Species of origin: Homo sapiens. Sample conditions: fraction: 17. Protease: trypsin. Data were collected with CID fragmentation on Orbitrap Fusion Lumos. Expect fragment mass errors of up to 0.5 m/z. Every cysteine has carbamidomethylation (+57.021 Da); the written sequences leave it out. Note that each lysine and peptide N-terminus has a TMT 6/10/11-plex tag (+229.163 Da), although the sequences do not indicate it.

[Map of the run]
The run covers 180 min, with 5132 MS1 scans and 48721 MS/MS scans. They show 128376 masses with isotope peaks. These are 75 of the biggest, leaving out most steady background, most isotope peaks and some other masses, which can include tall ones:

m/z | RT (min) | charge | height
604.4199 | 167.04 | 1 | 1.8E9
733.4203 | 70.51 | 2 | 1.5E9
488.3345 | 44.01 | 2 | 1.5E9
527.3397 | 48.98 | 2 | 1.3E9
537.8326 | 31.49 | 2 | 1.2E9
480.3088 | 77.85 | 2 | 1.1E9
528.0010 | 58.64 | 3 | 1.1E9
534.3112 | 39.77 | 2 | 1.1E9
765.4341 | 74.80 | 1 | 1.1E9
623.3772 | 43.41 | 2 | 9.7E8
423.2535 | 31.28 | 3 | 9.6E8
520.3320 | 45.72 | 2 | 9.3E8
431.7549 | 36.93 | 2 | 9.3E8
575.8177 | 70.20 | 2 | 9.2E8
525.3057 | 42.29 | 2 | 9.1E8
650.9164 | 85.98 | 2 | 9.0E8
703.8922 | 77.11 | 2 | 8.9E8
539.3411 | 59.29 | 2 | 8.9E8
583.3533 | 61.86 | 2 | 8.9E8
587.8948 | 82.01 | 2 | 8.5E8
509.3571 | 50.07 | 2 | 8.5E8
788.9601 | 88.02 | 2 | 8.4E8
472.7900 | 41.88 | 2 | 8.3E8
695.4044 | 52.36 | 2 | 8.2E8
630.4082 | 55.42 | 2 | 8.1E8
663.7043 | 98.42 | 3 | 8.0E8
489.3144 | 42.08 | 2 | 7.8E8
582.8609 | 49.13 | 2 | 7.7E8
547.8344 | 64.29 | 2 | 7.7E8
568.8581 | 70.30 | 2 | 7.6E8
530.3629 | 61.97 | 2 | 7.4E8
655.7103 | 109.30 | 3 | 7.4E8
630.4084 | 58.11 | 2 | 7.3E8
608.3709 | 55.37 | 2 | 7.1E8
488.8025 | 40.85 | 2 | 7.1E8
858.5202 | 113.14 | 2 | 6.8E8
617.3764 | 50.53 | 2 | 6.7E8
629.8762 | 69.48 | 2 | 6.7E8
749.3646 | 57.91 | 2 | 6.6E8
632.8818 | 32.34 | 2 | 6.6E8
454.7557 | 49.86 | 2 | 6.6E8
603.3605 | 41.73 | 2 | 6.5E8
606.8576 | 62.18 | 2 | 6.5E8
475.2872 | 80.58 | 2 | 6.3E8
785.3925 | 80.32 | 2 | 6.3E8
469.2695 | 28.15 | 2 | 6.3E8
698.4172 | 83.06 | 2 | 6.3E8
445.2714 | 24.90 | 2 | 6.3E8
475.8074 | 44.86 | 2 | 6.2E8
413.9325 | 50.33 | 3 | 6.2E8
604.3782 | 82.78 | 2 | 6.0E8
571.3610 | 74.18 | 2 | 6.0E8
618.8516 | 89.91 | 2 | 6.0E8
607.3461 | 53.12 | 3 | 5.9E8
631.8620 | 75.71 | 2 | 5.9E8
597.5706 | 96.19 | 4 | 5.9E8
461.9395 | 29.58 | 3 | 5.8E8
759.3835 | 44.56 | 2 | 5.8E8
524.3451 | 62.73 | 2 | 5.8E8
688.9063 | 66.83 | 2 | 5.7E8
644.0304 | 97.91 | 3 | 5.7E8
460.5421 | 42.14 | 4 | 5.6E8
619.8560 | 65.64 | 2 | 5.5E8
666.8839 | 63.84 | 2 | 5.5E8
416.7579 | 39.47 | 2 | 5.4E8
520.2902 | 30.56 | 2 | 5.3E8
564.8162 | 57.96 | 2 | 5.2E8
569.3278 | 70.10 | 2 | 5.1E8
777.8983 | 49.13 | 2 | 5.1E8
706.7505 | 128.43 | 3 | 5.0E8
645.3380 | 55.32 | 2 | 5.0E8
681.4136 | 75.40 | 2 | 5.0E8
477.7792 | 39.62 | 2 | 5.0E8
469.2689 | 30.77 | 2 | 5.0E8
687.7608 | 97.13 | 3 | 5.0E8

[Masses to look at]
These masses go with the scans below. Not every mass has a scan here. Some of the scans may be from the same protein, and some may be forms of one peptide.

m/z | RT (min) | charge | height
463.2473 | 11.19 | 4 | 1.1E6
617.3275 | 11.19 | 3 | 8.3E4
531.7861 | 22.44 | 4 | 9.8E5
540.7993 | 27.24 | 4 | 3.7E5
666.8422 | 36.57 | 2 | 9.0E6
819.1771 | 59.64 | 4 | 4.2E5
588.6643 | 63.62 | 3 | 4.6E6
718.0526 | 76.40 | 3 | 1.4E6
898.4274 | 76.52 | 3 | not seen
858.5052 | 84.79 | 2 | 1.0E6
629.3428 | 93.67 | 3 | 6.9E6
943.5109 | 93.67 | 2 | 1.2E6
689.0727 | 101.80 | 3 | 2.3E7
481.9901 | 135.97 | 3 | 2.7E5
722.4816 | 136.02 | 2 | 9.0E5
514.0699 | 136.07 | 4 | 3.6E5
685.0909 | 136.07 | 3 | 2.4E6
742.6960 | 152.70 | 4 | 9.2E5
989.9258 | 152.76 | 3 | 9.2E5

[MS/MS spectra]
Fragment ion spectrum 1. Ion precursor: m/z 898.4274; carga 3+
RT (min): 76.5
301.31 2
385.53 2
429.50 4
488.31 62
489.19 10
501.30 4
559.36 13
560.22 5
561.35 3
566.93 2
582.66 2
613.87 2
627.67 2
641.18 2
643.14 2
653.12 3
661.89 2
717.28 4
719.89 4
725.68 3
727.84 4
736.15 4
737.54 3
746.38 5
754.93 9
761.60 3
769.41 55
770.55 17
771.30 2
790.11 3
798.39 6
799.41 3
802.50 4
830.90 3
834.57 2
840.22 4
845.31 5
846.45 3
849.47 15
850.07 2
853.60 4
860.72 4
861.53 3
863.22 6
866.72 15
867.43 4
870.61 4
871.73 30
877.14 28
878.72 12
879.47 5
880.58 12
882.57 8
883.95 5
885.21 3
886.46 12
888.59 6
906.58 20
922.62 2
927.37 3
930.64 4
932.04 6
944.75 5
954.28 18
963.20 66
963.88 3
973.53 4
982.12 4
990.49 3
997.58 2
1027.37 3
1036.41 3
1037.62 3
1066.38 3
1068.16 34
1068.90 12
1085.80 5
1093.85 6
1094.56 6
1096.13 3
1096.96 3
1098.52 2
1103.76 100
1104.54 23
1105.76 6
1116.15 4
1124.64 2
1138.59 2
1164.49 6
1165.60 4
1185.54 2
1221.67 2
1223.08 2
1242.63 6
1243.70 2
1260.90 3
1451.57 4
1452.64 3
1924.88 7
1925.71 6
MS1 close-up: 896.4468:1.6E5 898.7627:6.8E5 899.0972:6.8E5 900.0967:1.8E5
Interpreted peaks: 488.31 y4 | 489.19 y4 M+1 | 501.30 b3 | 559.36 y5 | 560.22 y5 M+1 | 754.93 b13^2 | 769.41 y7 | 770.55 y7 M+1 | 798.39 b14^2 | 882.57 y8 | 906.58 b16^2 | 954.28 b17-H2O^2 | 963.20 b17^2 | 997.58 y9 | 1068.16 b19^2 | 1103.76 b20^2 | 1164.49 b9 | 1165.60 b9 M+1 | 1221.67 b10 | 1242.63 y12 | 1243.70 y12 M+1 | 1924.88 b17 | 1925.71 b17 M+1
Call: LSACGSACQGTEGSTDLPLAPESR
Posterior probability: 99%
Source protein: Angiopoietin-related protein 4 (ANGPTL4, Q9BY76)

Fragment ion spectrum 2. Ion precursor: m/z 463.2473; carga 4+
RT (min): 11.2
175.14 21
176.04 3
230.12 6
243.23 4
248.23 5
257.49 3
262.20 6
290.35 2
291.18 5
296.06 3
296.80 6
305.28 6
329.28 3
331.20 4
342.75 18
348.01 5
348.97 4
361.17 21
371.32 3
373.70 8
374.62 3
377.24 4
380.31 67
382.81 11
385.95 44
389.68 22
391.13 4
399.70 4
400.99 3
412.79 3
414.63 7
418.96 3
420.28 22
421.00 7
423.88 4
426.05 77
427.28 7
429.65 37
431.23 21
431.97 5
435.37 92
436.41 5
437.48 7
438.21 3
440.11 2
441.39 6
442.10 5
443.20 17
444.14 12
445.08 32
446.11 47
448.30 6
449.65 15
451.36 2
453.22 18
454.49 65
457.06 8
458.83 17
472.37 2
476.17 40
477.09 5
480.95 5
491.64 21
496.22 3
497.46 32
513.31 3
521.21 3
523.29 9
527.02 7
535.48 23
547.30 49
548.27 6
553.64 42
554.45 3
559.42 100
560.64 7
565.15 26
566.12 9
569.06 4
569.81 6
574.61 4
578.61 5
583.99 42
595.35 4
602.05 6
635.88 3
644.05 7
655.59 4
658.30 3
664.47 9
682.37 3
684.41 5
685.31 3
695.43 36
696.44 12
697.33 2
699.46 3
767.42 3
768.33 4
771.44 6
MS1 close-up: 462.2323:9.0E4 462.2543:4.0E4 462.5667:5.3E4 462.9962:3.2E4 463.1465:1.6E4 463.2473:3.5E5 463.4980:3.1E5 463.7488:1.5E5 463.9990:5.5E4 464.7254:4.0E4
Interpreted peaks: 175.14 y1 | 329.28 b1 | 342.75 y6^2 | 361.17 y3 | 385.95 y8^3 | 389.68 b7^3 | 435.37 b8^3 | 443.20 y10^3 | 458.83 prec-H2O^4 | 476.17 y4 | 477.09 y4 M+1 | 497.46 b10^3 | 523.29 b3 | 547.30 y5 | 548.27 y5 M+1 | 559.42 b12^3 | 583.99 b7^2 | 664.47 y10^2 | 684.41 y6 | 685.31 y6 M+1 | 695.43 b5 | 696.44 b5 M+1
Call: VGHGDKNHADADR
Posterior probability: 99%
Source protein: Phosphatidylinositol-3,5-bisphosphate 3-phosphatase MTMR2 (MTMR2, Q13614)

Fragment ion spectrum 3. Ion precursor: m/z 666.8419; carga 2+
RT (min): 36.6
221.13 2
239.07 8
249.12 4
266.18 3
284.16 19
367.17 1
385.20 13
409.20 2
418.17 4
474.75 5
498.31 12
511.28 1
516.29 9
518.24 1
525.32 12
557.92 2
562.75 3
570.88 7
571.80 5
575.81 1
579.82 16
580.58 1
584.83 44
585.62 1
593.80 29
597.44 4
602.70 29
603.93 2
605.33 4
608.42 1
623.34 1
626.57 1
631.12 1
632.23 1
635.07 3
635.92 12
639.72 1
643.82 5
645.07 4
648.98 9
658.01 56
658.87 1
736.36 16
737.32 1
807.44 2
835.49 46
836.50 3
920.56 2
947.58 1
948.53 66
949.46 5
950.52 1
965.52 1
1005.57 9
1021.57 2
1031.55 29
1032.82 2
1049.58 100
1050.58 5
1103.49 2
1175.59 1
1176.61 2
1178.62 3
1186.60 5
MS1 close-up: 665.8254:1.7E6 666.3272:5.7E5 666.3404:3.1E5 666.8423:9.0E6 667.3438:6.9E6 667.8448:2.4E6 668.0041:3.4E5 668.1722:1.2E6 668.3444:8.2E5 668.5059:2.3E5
Interpreted peaks: 266.18 y2-H2O | 284.16 y2 | 385.20 y3 | 498.31 y4 | 584.83 b10-H2O^2 | 593.80 b10^2 | 597.44 y5 | 605.33 b5 | 658.01 prec-H2O^2 | 736.36 b6 | 737.32 b6 M+1 | 835.49 b7 | 836.50 b7 M+1 | 920.56 a8 | 948.53 b8 | 949.46 b8 M+1 | 1031.55 b9-H2O | 1049.58 b9 | 1050.58 b9 M+1 | 1186.60 b10
Call: GSGSSMVLTHQ
Posterior probability: 99%
Source protein: Isoform 2 of Glucose-6-phosphate exchanger SLC37A2 (SLC37A2, Q8TED4-2)

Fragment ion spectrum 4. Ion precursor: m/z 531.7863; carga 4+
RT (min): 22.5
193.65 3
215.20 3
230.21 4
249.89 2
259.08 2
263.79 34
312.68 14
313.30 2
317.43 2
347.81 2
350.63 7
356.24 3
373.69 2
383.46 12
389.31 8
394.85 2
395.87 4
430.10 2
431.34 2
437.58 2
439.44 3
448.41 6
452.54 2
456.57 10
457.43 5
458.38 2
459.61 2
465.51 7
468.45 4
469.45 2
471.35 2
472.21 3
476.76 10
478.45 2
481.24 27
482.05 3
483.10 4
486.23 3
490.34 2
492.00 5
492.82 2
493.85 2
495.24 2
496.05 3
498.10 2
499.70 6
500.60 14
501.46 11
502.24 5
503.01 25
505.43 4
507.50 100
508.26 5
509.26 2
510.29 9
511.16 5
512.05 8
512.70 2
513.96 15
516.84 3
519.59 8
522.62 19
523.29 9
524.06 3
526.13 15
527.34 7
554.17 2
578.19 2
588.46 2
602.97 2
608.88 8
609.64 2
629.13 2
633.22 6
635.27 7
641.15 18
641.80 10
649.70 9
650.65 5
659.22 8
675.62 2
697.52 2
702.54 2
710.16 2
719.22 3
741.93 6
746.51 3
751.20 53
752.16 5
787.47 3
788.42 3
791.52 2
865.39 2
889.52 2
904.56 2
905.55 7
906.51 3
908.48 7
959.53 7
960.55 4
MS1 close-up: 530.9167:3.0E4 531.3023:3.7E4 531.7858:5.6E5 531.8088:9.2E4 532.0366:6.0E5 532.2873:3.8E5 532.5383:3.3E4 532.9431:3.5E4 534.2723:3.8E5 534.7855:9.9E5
Interpreted peaks: none made
Call: none found

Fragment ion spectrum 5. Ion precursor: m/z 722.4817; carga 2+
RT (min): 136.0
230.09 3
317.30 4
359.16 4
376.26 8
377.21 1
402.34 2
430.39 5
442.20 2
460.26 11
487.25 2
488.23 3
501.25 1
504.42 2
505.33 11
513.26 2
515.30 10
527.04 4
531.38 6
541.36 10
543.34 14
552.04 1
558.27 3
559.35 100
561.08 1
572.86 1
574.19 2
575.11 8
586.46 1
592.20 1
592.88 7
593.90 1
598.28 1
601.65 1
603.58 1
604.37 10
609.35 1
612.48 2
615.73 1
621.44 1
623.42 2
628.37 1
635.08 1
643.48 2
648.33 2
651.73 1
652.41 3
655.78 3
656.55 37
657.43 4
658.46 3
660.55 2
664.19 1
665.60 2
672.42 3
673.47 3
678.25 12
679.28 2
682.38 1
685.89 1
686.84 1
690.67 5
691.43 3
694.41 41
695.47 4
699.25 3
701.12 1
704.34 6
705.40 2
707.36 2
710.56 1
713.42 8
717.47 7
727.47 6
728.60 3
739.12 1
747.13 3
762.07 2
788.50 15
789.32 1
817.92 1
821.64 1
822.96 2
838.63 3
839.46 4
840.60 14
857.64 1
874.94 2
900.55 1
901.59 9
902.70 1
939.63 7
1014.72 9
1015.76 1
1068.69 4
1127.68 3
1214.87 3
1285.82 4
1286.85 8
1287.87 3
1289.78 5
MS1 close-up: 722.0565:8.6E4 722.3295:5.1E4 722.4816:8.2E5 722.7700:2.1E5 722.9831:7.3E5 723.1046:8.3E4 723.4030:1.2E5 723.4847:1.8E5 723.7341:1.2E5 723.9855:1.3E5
Interpreted peaks: 317.30 b1 | 376.26 y1 | 377.21 y1 M+1 | 430.39 b2 | 487.25 y2-H2O | 488.23 y2-NH3 | 505.33 y2 | 515.30 a3 | 543.34 b3 | 604.37 y3 | 656.55 b4 | 657.43 b4 M+1 | 713.42 prec-H2O^2 | 717.47 y4 | 727.47 b5 | 728.60 b5 M+1 | 788.50 y5 | 789.32 y5 M+1 | 840.60 b6 | 901.59 y6 | 902.70 y6 M+1 | 939.63 b7 | 1014.72 y7 | 1015.76 y7 M+1 | 1068.69 b8 | 1127.68 y8
Call: SILLALVEK
Posterior probability: 99%
Source protein: Myb/SANT-like DNA-binding domain-containing protein 3 (MSANTD3, Q96H12)

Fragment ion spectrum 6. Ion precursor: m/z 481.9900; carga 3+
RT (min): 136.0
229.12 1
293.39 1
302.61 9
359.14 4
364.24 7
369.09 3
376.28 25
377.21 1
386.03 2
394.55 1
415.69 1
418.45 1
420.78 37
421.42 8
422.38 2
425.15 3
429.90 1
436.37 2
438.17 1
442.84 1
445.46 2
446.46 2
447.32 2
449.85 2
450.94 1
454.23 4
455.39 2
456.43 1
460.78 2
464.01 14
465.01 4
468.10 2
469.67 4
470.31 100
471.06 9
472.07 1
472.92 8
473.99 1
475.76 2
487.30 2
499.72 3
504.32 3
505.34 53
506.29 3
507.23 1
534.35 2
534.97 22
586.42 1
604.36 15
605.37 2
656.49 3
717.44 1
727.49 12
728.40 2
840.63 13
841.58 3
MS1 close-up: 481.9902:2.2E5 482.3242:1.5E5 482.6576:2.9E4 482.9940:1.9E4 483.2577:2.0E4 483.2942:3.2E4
Same neutral mass as scan 5, at another charge and at about the same time. Shared peaks include scan 5's b4, b5, b6, y1, y2 and y3.
Interpreted peaks: 302.61 y3^2 | 364.24 b5^2 | 376.28 y1 | 377.21 y1 M+1 | 420.78 b6^2 | 470.31 b7^2 | 487.30 y2-H2O | 505.34 y2 | 506.29 y2 M+1 | 534.97 b8^2 | 604.36 y3 | 605.37 y3 M+1 | 656.49 b4 | 727.49 b5 | 728.40 b5 M+1 | 840.63 b6 | 841.58 b6 M+1
Call: SILLALVEK
Posterior probability: 99%
Source protein: Myb/SANT-like DNA-binding domain-containing protein 3 (MSANTD3, Q96H12)

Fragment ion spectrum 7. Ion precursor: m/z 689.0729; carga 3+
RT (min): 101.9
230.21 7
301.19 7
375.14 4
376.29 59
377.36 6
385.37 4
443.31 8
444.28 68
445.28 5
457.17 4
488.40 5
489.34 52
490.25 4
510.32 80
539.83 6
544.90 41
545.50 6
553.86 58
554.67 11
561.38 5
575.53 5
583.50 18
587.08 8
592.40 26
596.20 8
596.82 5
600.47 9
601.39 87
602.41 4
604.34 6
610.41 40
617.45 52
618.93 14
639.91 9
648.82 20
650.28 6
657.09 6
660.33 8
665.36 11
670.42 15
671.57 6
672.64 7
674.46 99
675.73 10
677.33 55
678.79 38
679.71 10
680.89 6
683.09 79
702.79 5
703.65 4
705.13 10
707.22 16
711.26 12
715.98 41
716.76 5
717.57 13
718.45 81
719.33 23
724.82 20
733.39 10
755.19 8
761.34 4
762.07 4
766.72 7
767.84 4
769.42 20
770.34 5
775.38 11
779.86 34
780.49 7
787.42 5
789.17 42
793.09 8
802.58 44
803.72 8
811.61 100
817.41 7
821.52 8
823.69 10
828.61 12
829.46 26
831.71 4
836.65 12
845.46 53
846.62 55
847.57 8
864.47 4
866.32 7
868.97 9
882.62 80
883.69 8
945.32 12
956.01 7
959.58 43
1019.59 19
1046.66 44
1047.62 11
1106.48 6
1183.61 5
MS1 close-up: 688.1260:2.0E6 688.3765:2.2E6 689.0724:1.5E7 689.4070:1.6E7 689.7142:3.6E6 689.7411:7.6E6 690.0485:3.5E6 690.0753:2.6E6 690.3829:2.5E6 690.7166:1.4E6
Interpreted peaks: 301.19 a1 | 376.29 y1 | 377.36 y1 M+1 | 444.28 b2 | 445.28 b2 M+1 | 489.34 y2 | 490.25 y2 M+1 | 510.32 b7^2 | 544.90 b8-H2O^2 | 553.86 b8^2 | 583.50 y8-H2O^2 | 592.40 y8^2 | 600.47 y3-NH3 | 601.39 b9-H2O^2 | 610.41 b9^2 | 617.45 y3 | 639.91 y9-H2O^2 | 648.82 y9^2 | 665.36 b10-H2O^2 | 670.42 b4 | 671.57 b4 M+1 | 674.46 b10^2 | 683.09 prec-H2O^3 | 718.45 y4 | 719.33 y4 M+1 | 724.82 b11^2 | 769.42 b5 | 770.34 b5 M+1 | 789.17 b12^2 | 811.61 y12^2 | 828.61 y5-H2O | 829.46 y5-NH3 | 836.65 b13-H2O^2 | 845.46 b13^2 | 846.62 y5 | 847.57 y5 M+1 | 868.97 y13^2 | 882.62 b6 | 883.69 b6 M+1 | 959.58 y6 | 1019.59 b7 | 1046.66 y7 | 1047.62 y7 M+1
Call: VDPEVLHSLQTQLK
Posterior probability: 99%
Source protein: Angiopoietin-related protein 4 (ANGPTL4, Q9BY76)

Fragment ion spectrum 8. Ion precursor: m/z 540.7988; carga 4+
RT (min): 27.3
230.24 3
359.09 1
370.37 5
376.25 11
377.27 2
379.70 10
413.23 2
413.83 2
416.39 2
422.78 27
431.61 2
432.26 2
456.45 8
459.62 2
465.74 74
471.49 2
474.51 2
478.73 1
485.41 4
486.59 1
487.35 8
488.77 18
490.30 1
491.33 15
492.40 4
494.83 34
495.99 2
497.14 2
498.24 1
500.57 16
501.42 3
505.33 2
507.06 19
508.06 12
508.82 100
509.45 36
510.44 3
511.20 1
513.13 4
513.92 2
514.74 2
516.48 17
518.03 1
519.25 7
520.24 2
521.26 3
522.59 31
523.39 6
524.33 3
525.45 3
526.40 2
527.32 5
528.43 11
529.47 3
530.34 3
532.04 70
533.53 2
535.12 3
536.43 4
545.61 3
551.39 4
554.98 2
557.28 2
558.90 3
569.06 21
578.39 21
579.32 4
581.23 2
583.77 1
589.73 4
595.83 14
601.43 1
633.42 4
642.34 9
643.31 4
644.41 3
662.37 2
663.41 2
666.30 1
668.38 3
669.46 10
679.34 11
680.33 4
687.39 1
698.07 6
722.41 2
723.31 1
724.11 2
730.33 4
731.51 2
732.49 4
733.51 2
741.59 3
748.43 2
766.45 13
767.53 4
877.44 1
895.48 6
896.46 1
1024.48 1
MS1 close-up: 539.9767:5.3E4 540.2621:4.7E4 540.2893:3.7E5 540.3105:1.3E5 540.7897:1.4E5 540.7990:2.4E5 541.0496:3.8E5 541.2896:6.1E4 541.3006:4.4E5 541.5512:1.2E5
Interpreted peaks: 376.25 y1 | 377.27 y1 M+1 | 379.70 b6^3 | 416.39 b2 | 422.78 b7^3 | 465.74 b8^3 | 485.41 a3 | 491.33 y2 | 492.40 y2 M+1 | 494.83 b9^3 | 500.57 b5^2 | 507.06 y9^3 | 528.43 b10^3 | 569.06 b6^2 | 578.39 y3 | 579.32 y3 M+1 | 595.83 b12^3 | 633.42 b7^2 | 642.34 b4 | 643.31 b4 M+1 | 679.34 y4 | 680.33 y4 M+1 | 698.07 b8^2 | 741.59 b9^2 | 766.45 y5 | 767.53 y5 M+1 | 895.48 y6 | 896.46 y6 M+1
Call: VSPEKHEESTSDK
Posterior probability: 99%
Source protein: Lysophosphatidylcholine acyltransferase 2 (LPCAT2, Q7L5N7)

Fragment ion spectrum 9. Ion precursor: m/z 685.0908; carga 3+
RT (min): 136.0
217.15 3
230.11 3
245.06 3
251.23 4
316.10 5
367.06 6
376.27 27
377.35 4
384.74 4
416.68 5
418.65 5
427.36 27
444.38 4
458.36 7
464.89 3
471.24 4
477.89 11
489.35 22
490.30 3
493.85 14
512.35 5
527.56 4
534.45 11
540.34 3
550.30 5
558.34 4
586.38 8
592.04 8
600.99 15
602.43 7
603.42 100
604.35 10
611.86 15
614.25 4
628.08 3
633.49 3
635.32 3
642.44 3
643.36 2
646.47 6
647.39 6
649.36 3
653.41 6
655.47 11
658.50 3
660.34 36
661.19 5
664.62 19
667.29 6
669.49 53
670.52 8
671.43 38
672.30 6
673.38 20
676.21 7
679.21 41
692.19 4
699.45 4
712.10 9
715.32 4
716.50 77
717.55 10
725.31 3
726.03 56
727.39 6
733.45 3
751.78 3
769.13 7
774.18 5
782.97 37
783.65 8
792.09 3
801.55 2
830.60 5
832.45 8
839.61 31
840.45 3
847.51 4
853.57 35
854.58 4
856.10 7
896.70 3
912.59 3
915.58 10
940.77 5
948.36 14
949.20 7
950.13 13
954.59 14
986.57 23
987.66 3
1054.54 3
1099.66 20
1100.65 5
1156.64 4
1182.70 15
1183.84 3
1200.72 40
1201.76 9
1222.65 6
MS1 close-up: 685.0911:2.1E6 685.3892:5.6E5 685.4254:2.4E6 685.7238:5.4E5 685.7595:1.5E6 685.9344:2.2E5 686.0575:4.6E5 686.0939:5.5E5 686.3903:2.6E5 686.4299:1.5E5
Interpreted peaks: 376.27 y1 | 377.35 y1 M+1 | 427.36 y5^2 | 471.24 b2 | 477.89 y6^2 | 489.35 y2 | 490.30 y2 M+1 | 493.85 b7^2 | 534.45 y7^2 | 540.34 b3-H2O | 550.30 b8^2 | 558.34 b3 | 586.38 y3-NH3 | 600.99 b9^2 | 603.42 y3 | 604.35 y3 M+1 | 653.41 b4-H2O | 660.34 b10-H2O^2 | 669.49 b10^2 | 671.43 b4 | 672.30 b4 M+1 | 679.21 prec-H2O^3 | 699.45 y4-NH3 | 716.50 y4 | 717.55 y4 M+1 | 726.03 b11^2 | 782.97 b12^2 | 792.09 y12^2 | 839.61 b13^2 | 853.57 y5 | 854.58 y5 M+1 | 856.10 y13^2 | 915.58 b6 | 954.59 y6 | 986.57 b7 | 987.66 b7 M+1 | 1099.66 b8 | 1100.65 b8 M+1 | 1182.70 b9-H2O | 1183.84 b9-H2O M+1 | 1200.72 b9 | 1201.76 b9 M+1
Call: LQSLPFALTHLNLK
Posterior probability: 99%
Source protein: Protein scribble homolog (SCRIB, Q14160)

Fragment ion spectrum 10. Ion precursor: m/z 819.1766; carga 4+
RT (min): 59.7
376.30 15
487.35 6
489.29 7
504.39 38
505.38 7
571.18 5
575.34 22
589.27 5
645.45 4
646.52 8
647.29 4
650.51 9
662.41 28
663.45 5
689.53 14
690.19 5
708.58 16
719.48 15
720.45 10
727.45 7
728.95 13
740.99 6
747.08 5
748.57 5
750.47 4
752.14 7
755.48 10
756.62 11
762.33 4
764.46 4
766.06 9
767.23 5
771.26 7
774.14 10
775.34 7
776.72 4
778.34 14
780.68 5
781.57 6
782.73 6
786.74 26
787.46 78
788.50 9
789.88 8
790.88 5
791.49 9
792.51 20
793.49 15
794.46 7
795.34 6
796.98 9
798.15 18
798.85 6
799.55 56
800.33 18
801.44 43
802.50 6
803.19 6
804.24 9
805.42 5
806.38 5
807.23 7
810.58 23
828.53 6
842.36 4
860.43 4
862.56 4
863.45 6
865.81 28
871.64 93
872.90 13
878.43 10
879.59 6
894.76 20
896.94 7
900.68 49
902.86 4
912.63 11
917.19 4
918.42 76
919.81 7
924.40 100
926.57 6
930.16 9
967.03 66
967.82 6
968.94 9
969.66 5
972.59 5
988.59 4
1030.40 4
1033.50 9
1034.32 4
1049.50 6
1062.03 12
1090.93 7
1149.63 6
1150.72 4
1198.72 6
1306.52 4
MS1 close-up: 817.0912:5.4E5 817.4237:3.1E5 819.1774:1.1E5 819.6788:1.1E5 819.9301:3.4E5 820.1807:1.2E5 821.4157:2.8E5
Interpreted peaks: 376.30 y1 | 504.39 y2 | 505.38 y2 M+1 | 575.34 y3 | 646.52 b13^3 | 650.51 b7^2 | 662.41 y4 | 663.45 y4 M+1 | 689.53 b14^3 | 708.58 b15^3 | 756.62 b17^3 | 778.34 y18^3 | 791.49 y5 | 799.55 b18^3 | 860.43 y6-H2O | 871.64 b20^3 | 878.43 y6 | 879.59 y6 M+1 | 900.68 b21^3 | 912.63 b12^2 | 924.40 b22^3 or b6-H2O | 967.03 b23^3 | 968.94 b13^2 | 1033.50 b14^2 | 1062.03 b15^2 | 1198.72 b18^2
Call: GM[Oxidation]LHEEKPGEQILEGGSESESAQK
Posterior probability: 98%
Source protein: Transport and Golgi organization protein 1 homolog (MIA3, Q5JRA6)

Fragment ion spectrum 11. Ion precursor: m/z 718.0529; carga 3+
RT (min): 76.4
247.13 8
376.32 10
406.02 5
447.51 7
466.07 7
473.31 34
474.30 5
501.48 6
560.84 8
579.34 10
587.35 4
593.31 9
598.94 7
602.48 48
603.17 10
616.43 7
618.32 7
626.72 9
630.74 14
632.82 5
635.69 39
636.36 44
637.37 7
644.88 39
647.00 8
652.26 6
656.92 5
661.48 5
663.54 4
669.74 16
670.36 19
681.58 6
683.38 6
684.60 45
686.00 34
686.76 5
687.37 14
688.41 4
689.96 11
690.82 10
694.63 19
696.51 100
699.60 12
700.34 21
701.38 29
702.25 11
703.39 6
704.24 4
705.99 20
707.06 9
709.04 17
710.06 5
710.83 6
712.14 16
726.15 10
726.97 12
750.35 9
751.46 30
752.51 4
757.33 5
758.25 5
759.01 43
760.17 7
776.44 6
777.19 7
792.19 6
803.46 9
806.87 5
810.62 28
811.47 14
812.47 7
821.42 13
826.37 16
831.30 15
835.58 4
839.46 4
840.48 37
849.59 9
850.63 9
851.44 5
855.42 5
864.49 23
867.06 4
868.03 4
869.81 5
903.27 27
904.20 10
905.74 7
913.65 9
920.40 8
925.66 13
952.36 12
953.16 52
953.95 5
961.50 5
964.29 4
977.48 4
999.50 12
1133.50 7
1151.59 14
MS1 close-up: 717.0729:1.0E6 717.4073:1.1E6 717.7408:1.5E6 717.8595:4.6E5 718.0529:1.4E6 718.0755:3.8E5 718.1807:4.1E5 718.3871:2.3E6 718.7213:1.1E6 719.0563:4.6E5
Interpreted peaks: 376.32 y1 | 473.31 y2 | 474.30 y2 M+1 | 618.32 y3-H2O | 636.36 y3 | 637.37 y3 M+1 | 644.88 b11^2 | 701.38 b12^2 | 712.14 prec-H2O^3 | 751.46 y4 | 752.51 y4 M+1 | 759.01 b13^2 | 821.42 a6 | 831.30 b6-H2O or b14-H2O^2 | 840.48 b14^2 | 849.59 b6 | 864.49 y5 | 920.40 b7 | 977.48 b8 | 1151.59 b10
Call: LSTFGNAGSSHLDYPK
Posterior probability: 99%
Source protein: Cell cycle checkpoint protein RAD1 (RAD1, O60671)

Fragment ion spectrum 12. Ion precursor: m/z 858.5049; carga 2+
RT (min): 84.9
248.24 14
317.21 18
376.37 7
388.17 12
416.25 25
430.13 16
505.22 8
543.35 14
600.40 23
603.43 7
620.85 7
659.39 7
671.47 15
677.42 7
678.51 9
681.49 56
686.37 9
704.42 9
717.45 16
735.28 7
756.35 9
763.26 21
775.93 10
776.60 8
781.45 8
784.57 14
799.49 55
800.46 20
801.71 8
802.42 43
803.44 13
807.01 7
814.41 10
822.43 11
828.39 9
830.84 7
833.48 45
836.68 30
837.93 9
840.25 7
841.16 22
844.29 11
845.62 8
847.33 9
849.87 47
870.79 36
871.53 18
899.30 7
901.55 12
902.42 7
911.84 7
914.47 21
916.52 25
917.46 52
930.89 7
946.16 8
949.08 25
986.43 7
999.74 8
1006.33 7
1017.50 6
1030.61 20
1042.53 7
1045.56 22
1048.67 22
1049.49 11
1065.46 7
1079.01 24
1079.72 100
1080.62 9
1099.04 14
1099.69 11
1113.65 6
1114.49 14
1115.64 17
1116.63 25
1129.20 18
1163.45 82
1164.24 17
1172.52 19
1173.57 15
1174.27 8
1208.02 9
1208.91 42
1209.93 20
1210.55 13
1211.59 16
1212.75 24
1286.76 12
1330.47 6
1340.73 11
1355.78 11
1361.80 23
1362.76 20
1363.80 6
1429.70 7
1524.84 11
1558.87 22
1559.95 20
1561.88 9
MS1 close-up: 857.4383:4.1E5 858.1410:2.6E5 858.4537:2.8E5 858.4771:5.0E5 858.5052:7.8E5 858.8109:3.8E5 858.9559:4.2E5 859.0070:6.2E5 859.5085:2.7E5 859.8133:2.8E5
Interpreted peaks: 317.21 b1 | 376.37 y1 | 430.13 b2 | 543.35 b3 | 603.43 y3 | 671.47 b4 | 717.45 y4 | 828.39 y5-NH3 | 845.62 y5 | 849.87 prec-H2O^2 | 871.53 b6 | 916.52 y6 | 999.74 b7 | 1045.56 y7 | 1113.65 b8 | 1210.55 b9-NH3 | 1286.76 y9 | 1340.73 b10
Call: SLLQEAQNNLK
Posterior probability: 90%
Source protein: Inositol-pentakisphosphate 2-kinase (IPPK, Q9H8X2)

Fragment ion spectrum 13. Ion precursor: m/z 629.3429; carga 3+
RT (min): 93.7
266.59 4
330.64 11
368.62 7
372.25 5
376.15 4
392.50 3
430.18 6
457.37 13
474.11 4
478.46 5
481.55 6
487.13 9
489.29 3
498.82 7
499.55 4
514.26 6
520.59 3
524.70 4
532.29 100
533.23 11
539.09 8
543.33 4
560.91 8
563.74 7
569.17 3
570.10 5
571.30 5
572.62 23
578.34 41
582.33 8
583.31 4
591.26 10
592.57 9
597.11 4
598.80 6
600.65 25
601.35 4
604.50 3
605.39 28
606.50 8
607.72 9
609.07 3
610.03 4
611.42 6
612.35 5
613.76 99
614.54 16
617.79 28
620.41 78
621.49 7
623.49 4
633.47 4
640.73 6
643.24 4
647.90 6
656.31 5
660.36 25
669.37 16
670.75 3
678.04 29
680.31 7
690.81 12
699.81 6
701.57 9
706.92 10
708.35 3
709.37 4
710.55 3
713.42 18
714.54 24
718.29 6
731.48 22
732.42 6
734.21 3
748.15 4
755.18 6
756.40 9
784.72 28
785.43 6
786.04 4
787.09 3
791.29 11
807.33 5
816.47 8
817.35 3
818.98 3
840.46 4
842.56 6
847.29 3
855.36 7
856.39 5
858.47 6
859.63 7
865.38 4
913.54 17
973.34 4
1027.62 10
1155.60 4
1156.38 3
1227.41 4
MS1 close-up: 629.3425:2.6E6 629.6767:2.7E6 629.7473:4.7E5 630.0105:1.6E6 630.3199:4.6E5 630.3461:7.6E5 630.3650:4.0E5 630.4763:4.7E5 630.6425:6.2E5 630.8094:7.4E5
Interpreted peaks: 330.64 y5^2 | 457.37 b6^2 | 487.13 y8^2 | 532.29 y4 | 533.23 y4 M+1 | 578.34 b8^2 | 582.33 b3-H2O | 583.31 b3-H2O M+1 | 613.76 b9^2 | 660.36 y5 | 678.04 b10^2 | 713.42 b4 or y6-H2O | 731.48 y6 | 732.42 y6 M+1 | 913.54 b6 | 1027.62 b7
Call: ALWLAENQAQPM[Oxidation]LR
Posterior probability: 99%
Source protein: Protein scribble homolog (SCRIB, Q14160)

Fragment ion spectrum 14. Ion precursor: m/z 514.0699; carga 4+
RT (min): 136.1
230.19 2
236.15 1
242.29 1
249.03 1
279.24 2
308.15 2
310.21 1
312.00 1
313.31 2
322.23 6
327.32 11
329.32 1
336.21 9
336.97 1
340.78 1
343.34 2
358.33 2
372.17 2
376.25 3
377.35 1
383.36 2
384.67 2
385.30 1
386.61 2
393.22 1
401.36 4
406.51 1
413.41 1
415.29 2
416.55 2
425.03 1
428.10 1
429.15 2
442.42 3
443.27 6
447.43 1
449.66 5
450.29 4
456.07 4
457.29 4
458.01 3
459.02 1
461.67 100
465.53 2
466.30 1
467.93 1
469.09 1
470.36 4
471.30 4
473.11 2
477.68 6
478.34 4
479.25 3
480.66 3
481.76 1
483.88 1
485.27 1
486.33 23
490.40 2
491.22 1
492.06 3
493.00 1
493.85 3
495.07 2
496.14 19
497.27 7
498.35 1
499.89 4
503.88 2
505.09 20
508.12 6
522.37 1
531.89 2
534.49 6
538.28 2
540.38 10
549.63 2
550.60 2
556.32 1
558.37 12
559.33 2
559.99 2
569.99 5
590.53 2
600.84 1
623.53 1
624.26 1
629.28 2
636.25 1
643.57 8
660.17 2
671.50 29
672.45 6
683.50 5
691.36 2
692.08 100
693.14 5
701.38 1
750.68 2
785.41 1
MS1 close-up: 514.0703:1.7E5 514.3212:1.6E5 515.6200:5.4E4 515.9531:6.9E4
Same neutral mass as scan 9, at another charge and at about the same time. The peaks in common include scan 9's b3, b4, y1 and y7^2.
Interpreted peaks: 336.21 b4^2 | 343.34 b1 | 376.25 y1 | 443.27 a2 | 461.67 y10^3 | 534.49 y7^2 | 540.38 b3-H2O | 558.37 b3 | 559.33 b3 M+1 | 569.99 y8^2 | 643.57 y9^2 | 671.50 b4 | 672.45 b4 M+1 | 692.08 y10^2
Call: LQSLPFALTHLNLK
Posterior probability: 99%
Source protein: Protein scribble homolog (SCRIB, Q14160)

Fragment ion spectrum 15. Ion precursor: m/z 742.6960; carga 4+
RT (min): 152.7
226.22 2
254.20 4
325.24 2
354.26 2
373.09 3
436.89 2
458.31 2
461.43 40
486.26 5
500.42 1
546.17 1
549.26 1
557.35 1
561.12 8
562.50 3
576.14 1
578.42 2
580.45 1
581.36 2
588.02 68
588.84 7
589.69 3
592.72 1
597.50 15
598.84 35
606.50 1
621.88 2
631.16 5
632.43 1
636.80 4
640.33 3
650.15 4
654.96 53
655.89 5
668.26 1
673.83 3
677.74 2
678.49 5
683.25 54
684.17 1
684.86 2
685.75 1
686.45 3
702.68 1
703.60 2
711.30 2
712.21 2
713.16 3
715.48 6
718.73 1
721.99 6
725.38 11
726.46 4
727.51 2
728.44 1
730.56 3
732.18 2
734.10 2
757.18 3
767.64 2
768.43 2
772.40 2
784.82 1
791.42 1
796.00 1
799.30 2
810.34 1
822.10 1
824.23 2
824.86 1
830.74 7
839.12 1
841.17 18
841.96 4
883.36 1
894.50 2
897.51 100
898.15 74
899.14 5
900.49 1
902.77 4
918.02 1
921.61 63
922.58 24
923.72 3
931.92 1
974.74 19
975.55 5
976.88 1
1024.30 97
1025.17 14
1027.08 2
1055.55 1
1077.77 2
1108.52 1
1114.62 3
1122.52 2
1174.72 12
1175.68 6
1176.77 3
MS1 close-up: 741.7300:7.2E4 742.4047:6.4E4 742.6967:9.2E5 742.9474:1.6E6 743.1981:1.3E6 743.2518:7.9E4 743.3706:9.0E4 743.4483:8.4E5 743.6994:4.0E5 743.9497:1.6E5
Interpreted peaks: 461.43 y8^2 | 588.02 y11^2 | 597.50 y5 | 654.96 b7^2 | 725.38 y6 | 726.46 y6 M+1 | 767.64 b10^2 | 830.74 y16^2 | 841.17 b11^2 | 897.51 b12^2 | 921.61 y8 | 922.58 y8 M+1 | 974.74 b14^2 | 1024.30 b15^2 | 1174.72 y11 | 1175.68 y11 M+1
Call: SCLITFKPGAFIPGVPVQPVLLR
Posterior probability: 99%
Source protein: Lysophosphatidylcholine acyltransferase 2 (LPCAT2, Q7L5N7)

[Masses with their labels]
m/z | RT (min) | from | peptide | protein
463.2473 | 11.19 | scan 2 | VGHGDKNHADADR | MTMR2
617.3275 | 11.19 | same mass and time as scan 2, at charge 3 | VGHGDKNHADADR | MTMR2
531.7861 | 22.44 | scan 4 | unknown | -
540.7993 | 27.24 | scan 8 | VSPEKHEESTSDK | LPCAT2
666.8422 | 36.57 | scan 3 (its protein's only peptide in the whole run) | GSGSSMVLTHQ | SLC37A2 (rests on one peptide)
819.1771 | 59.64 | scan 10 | GM[Oxidation]LHEEKPGEQILEGGSESESAQK | MIA3
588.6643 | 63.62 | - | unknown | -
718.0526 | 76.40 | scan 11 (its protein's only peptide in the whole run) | LSTFGNAGSSHLDYPK | RAD1 (rests on one peptide)
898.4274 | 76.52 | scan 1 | LSACGSACQGTEGSTDLPLAPESR | ANGPTL4
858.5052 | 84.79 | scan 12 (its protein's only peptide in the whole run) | SLLQEAQNNLK | IPPK (rests on one peptide)
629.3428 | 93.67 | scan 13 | ALWLAENQAQPM[Oxidation]LR | SCRIB
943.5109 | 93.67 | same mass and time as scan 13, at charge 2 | ALWLAENQAQPM[Oxidation]LR | SCRIB
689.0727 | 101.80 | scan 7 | VDPEVLHSLQTQLK | ANGPTL4
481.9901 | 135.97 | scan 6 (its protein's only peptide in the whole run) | SILLALVEK | MSANTD3 (rests on one peptide)
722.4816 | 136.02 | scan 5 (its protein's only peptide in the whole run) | SILLALVEK | MSANTD3 (rests on one peptide)
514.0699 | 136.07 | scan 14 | LQSLPFALTHLNLK | SCRIB
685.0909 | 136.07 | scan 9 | LQSLPFALTHLNLK | SCRIB
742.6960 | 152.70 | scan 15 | SCLITFKPGAFIPGVPVQPVLLR | LPCAT2
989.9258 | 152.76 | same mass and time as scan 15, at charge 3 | SCLITFKPGAFIPGVPVQPVLLR | LPCAT2

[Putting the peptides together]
- Scans 1 and 7: 2 peptides of Angiopoietin-related protein 4 (ANGPTL4, Q9BY76). These scans cover residues 73-110 of its 406 residues.
- Scans 8 and 15: 2 peptides of Lysophosphatidylcholine acyltransferase 2 (LPCAT2, Q7L5N7). These scans cover residues 227-249 and 529-541 of its 544 residues.
- Scans 9, 13 and 14: 2 peptides of Protein scribble homolog (SCRIB, Q14160). These scans cover residues 370-397 of its 1655 residues.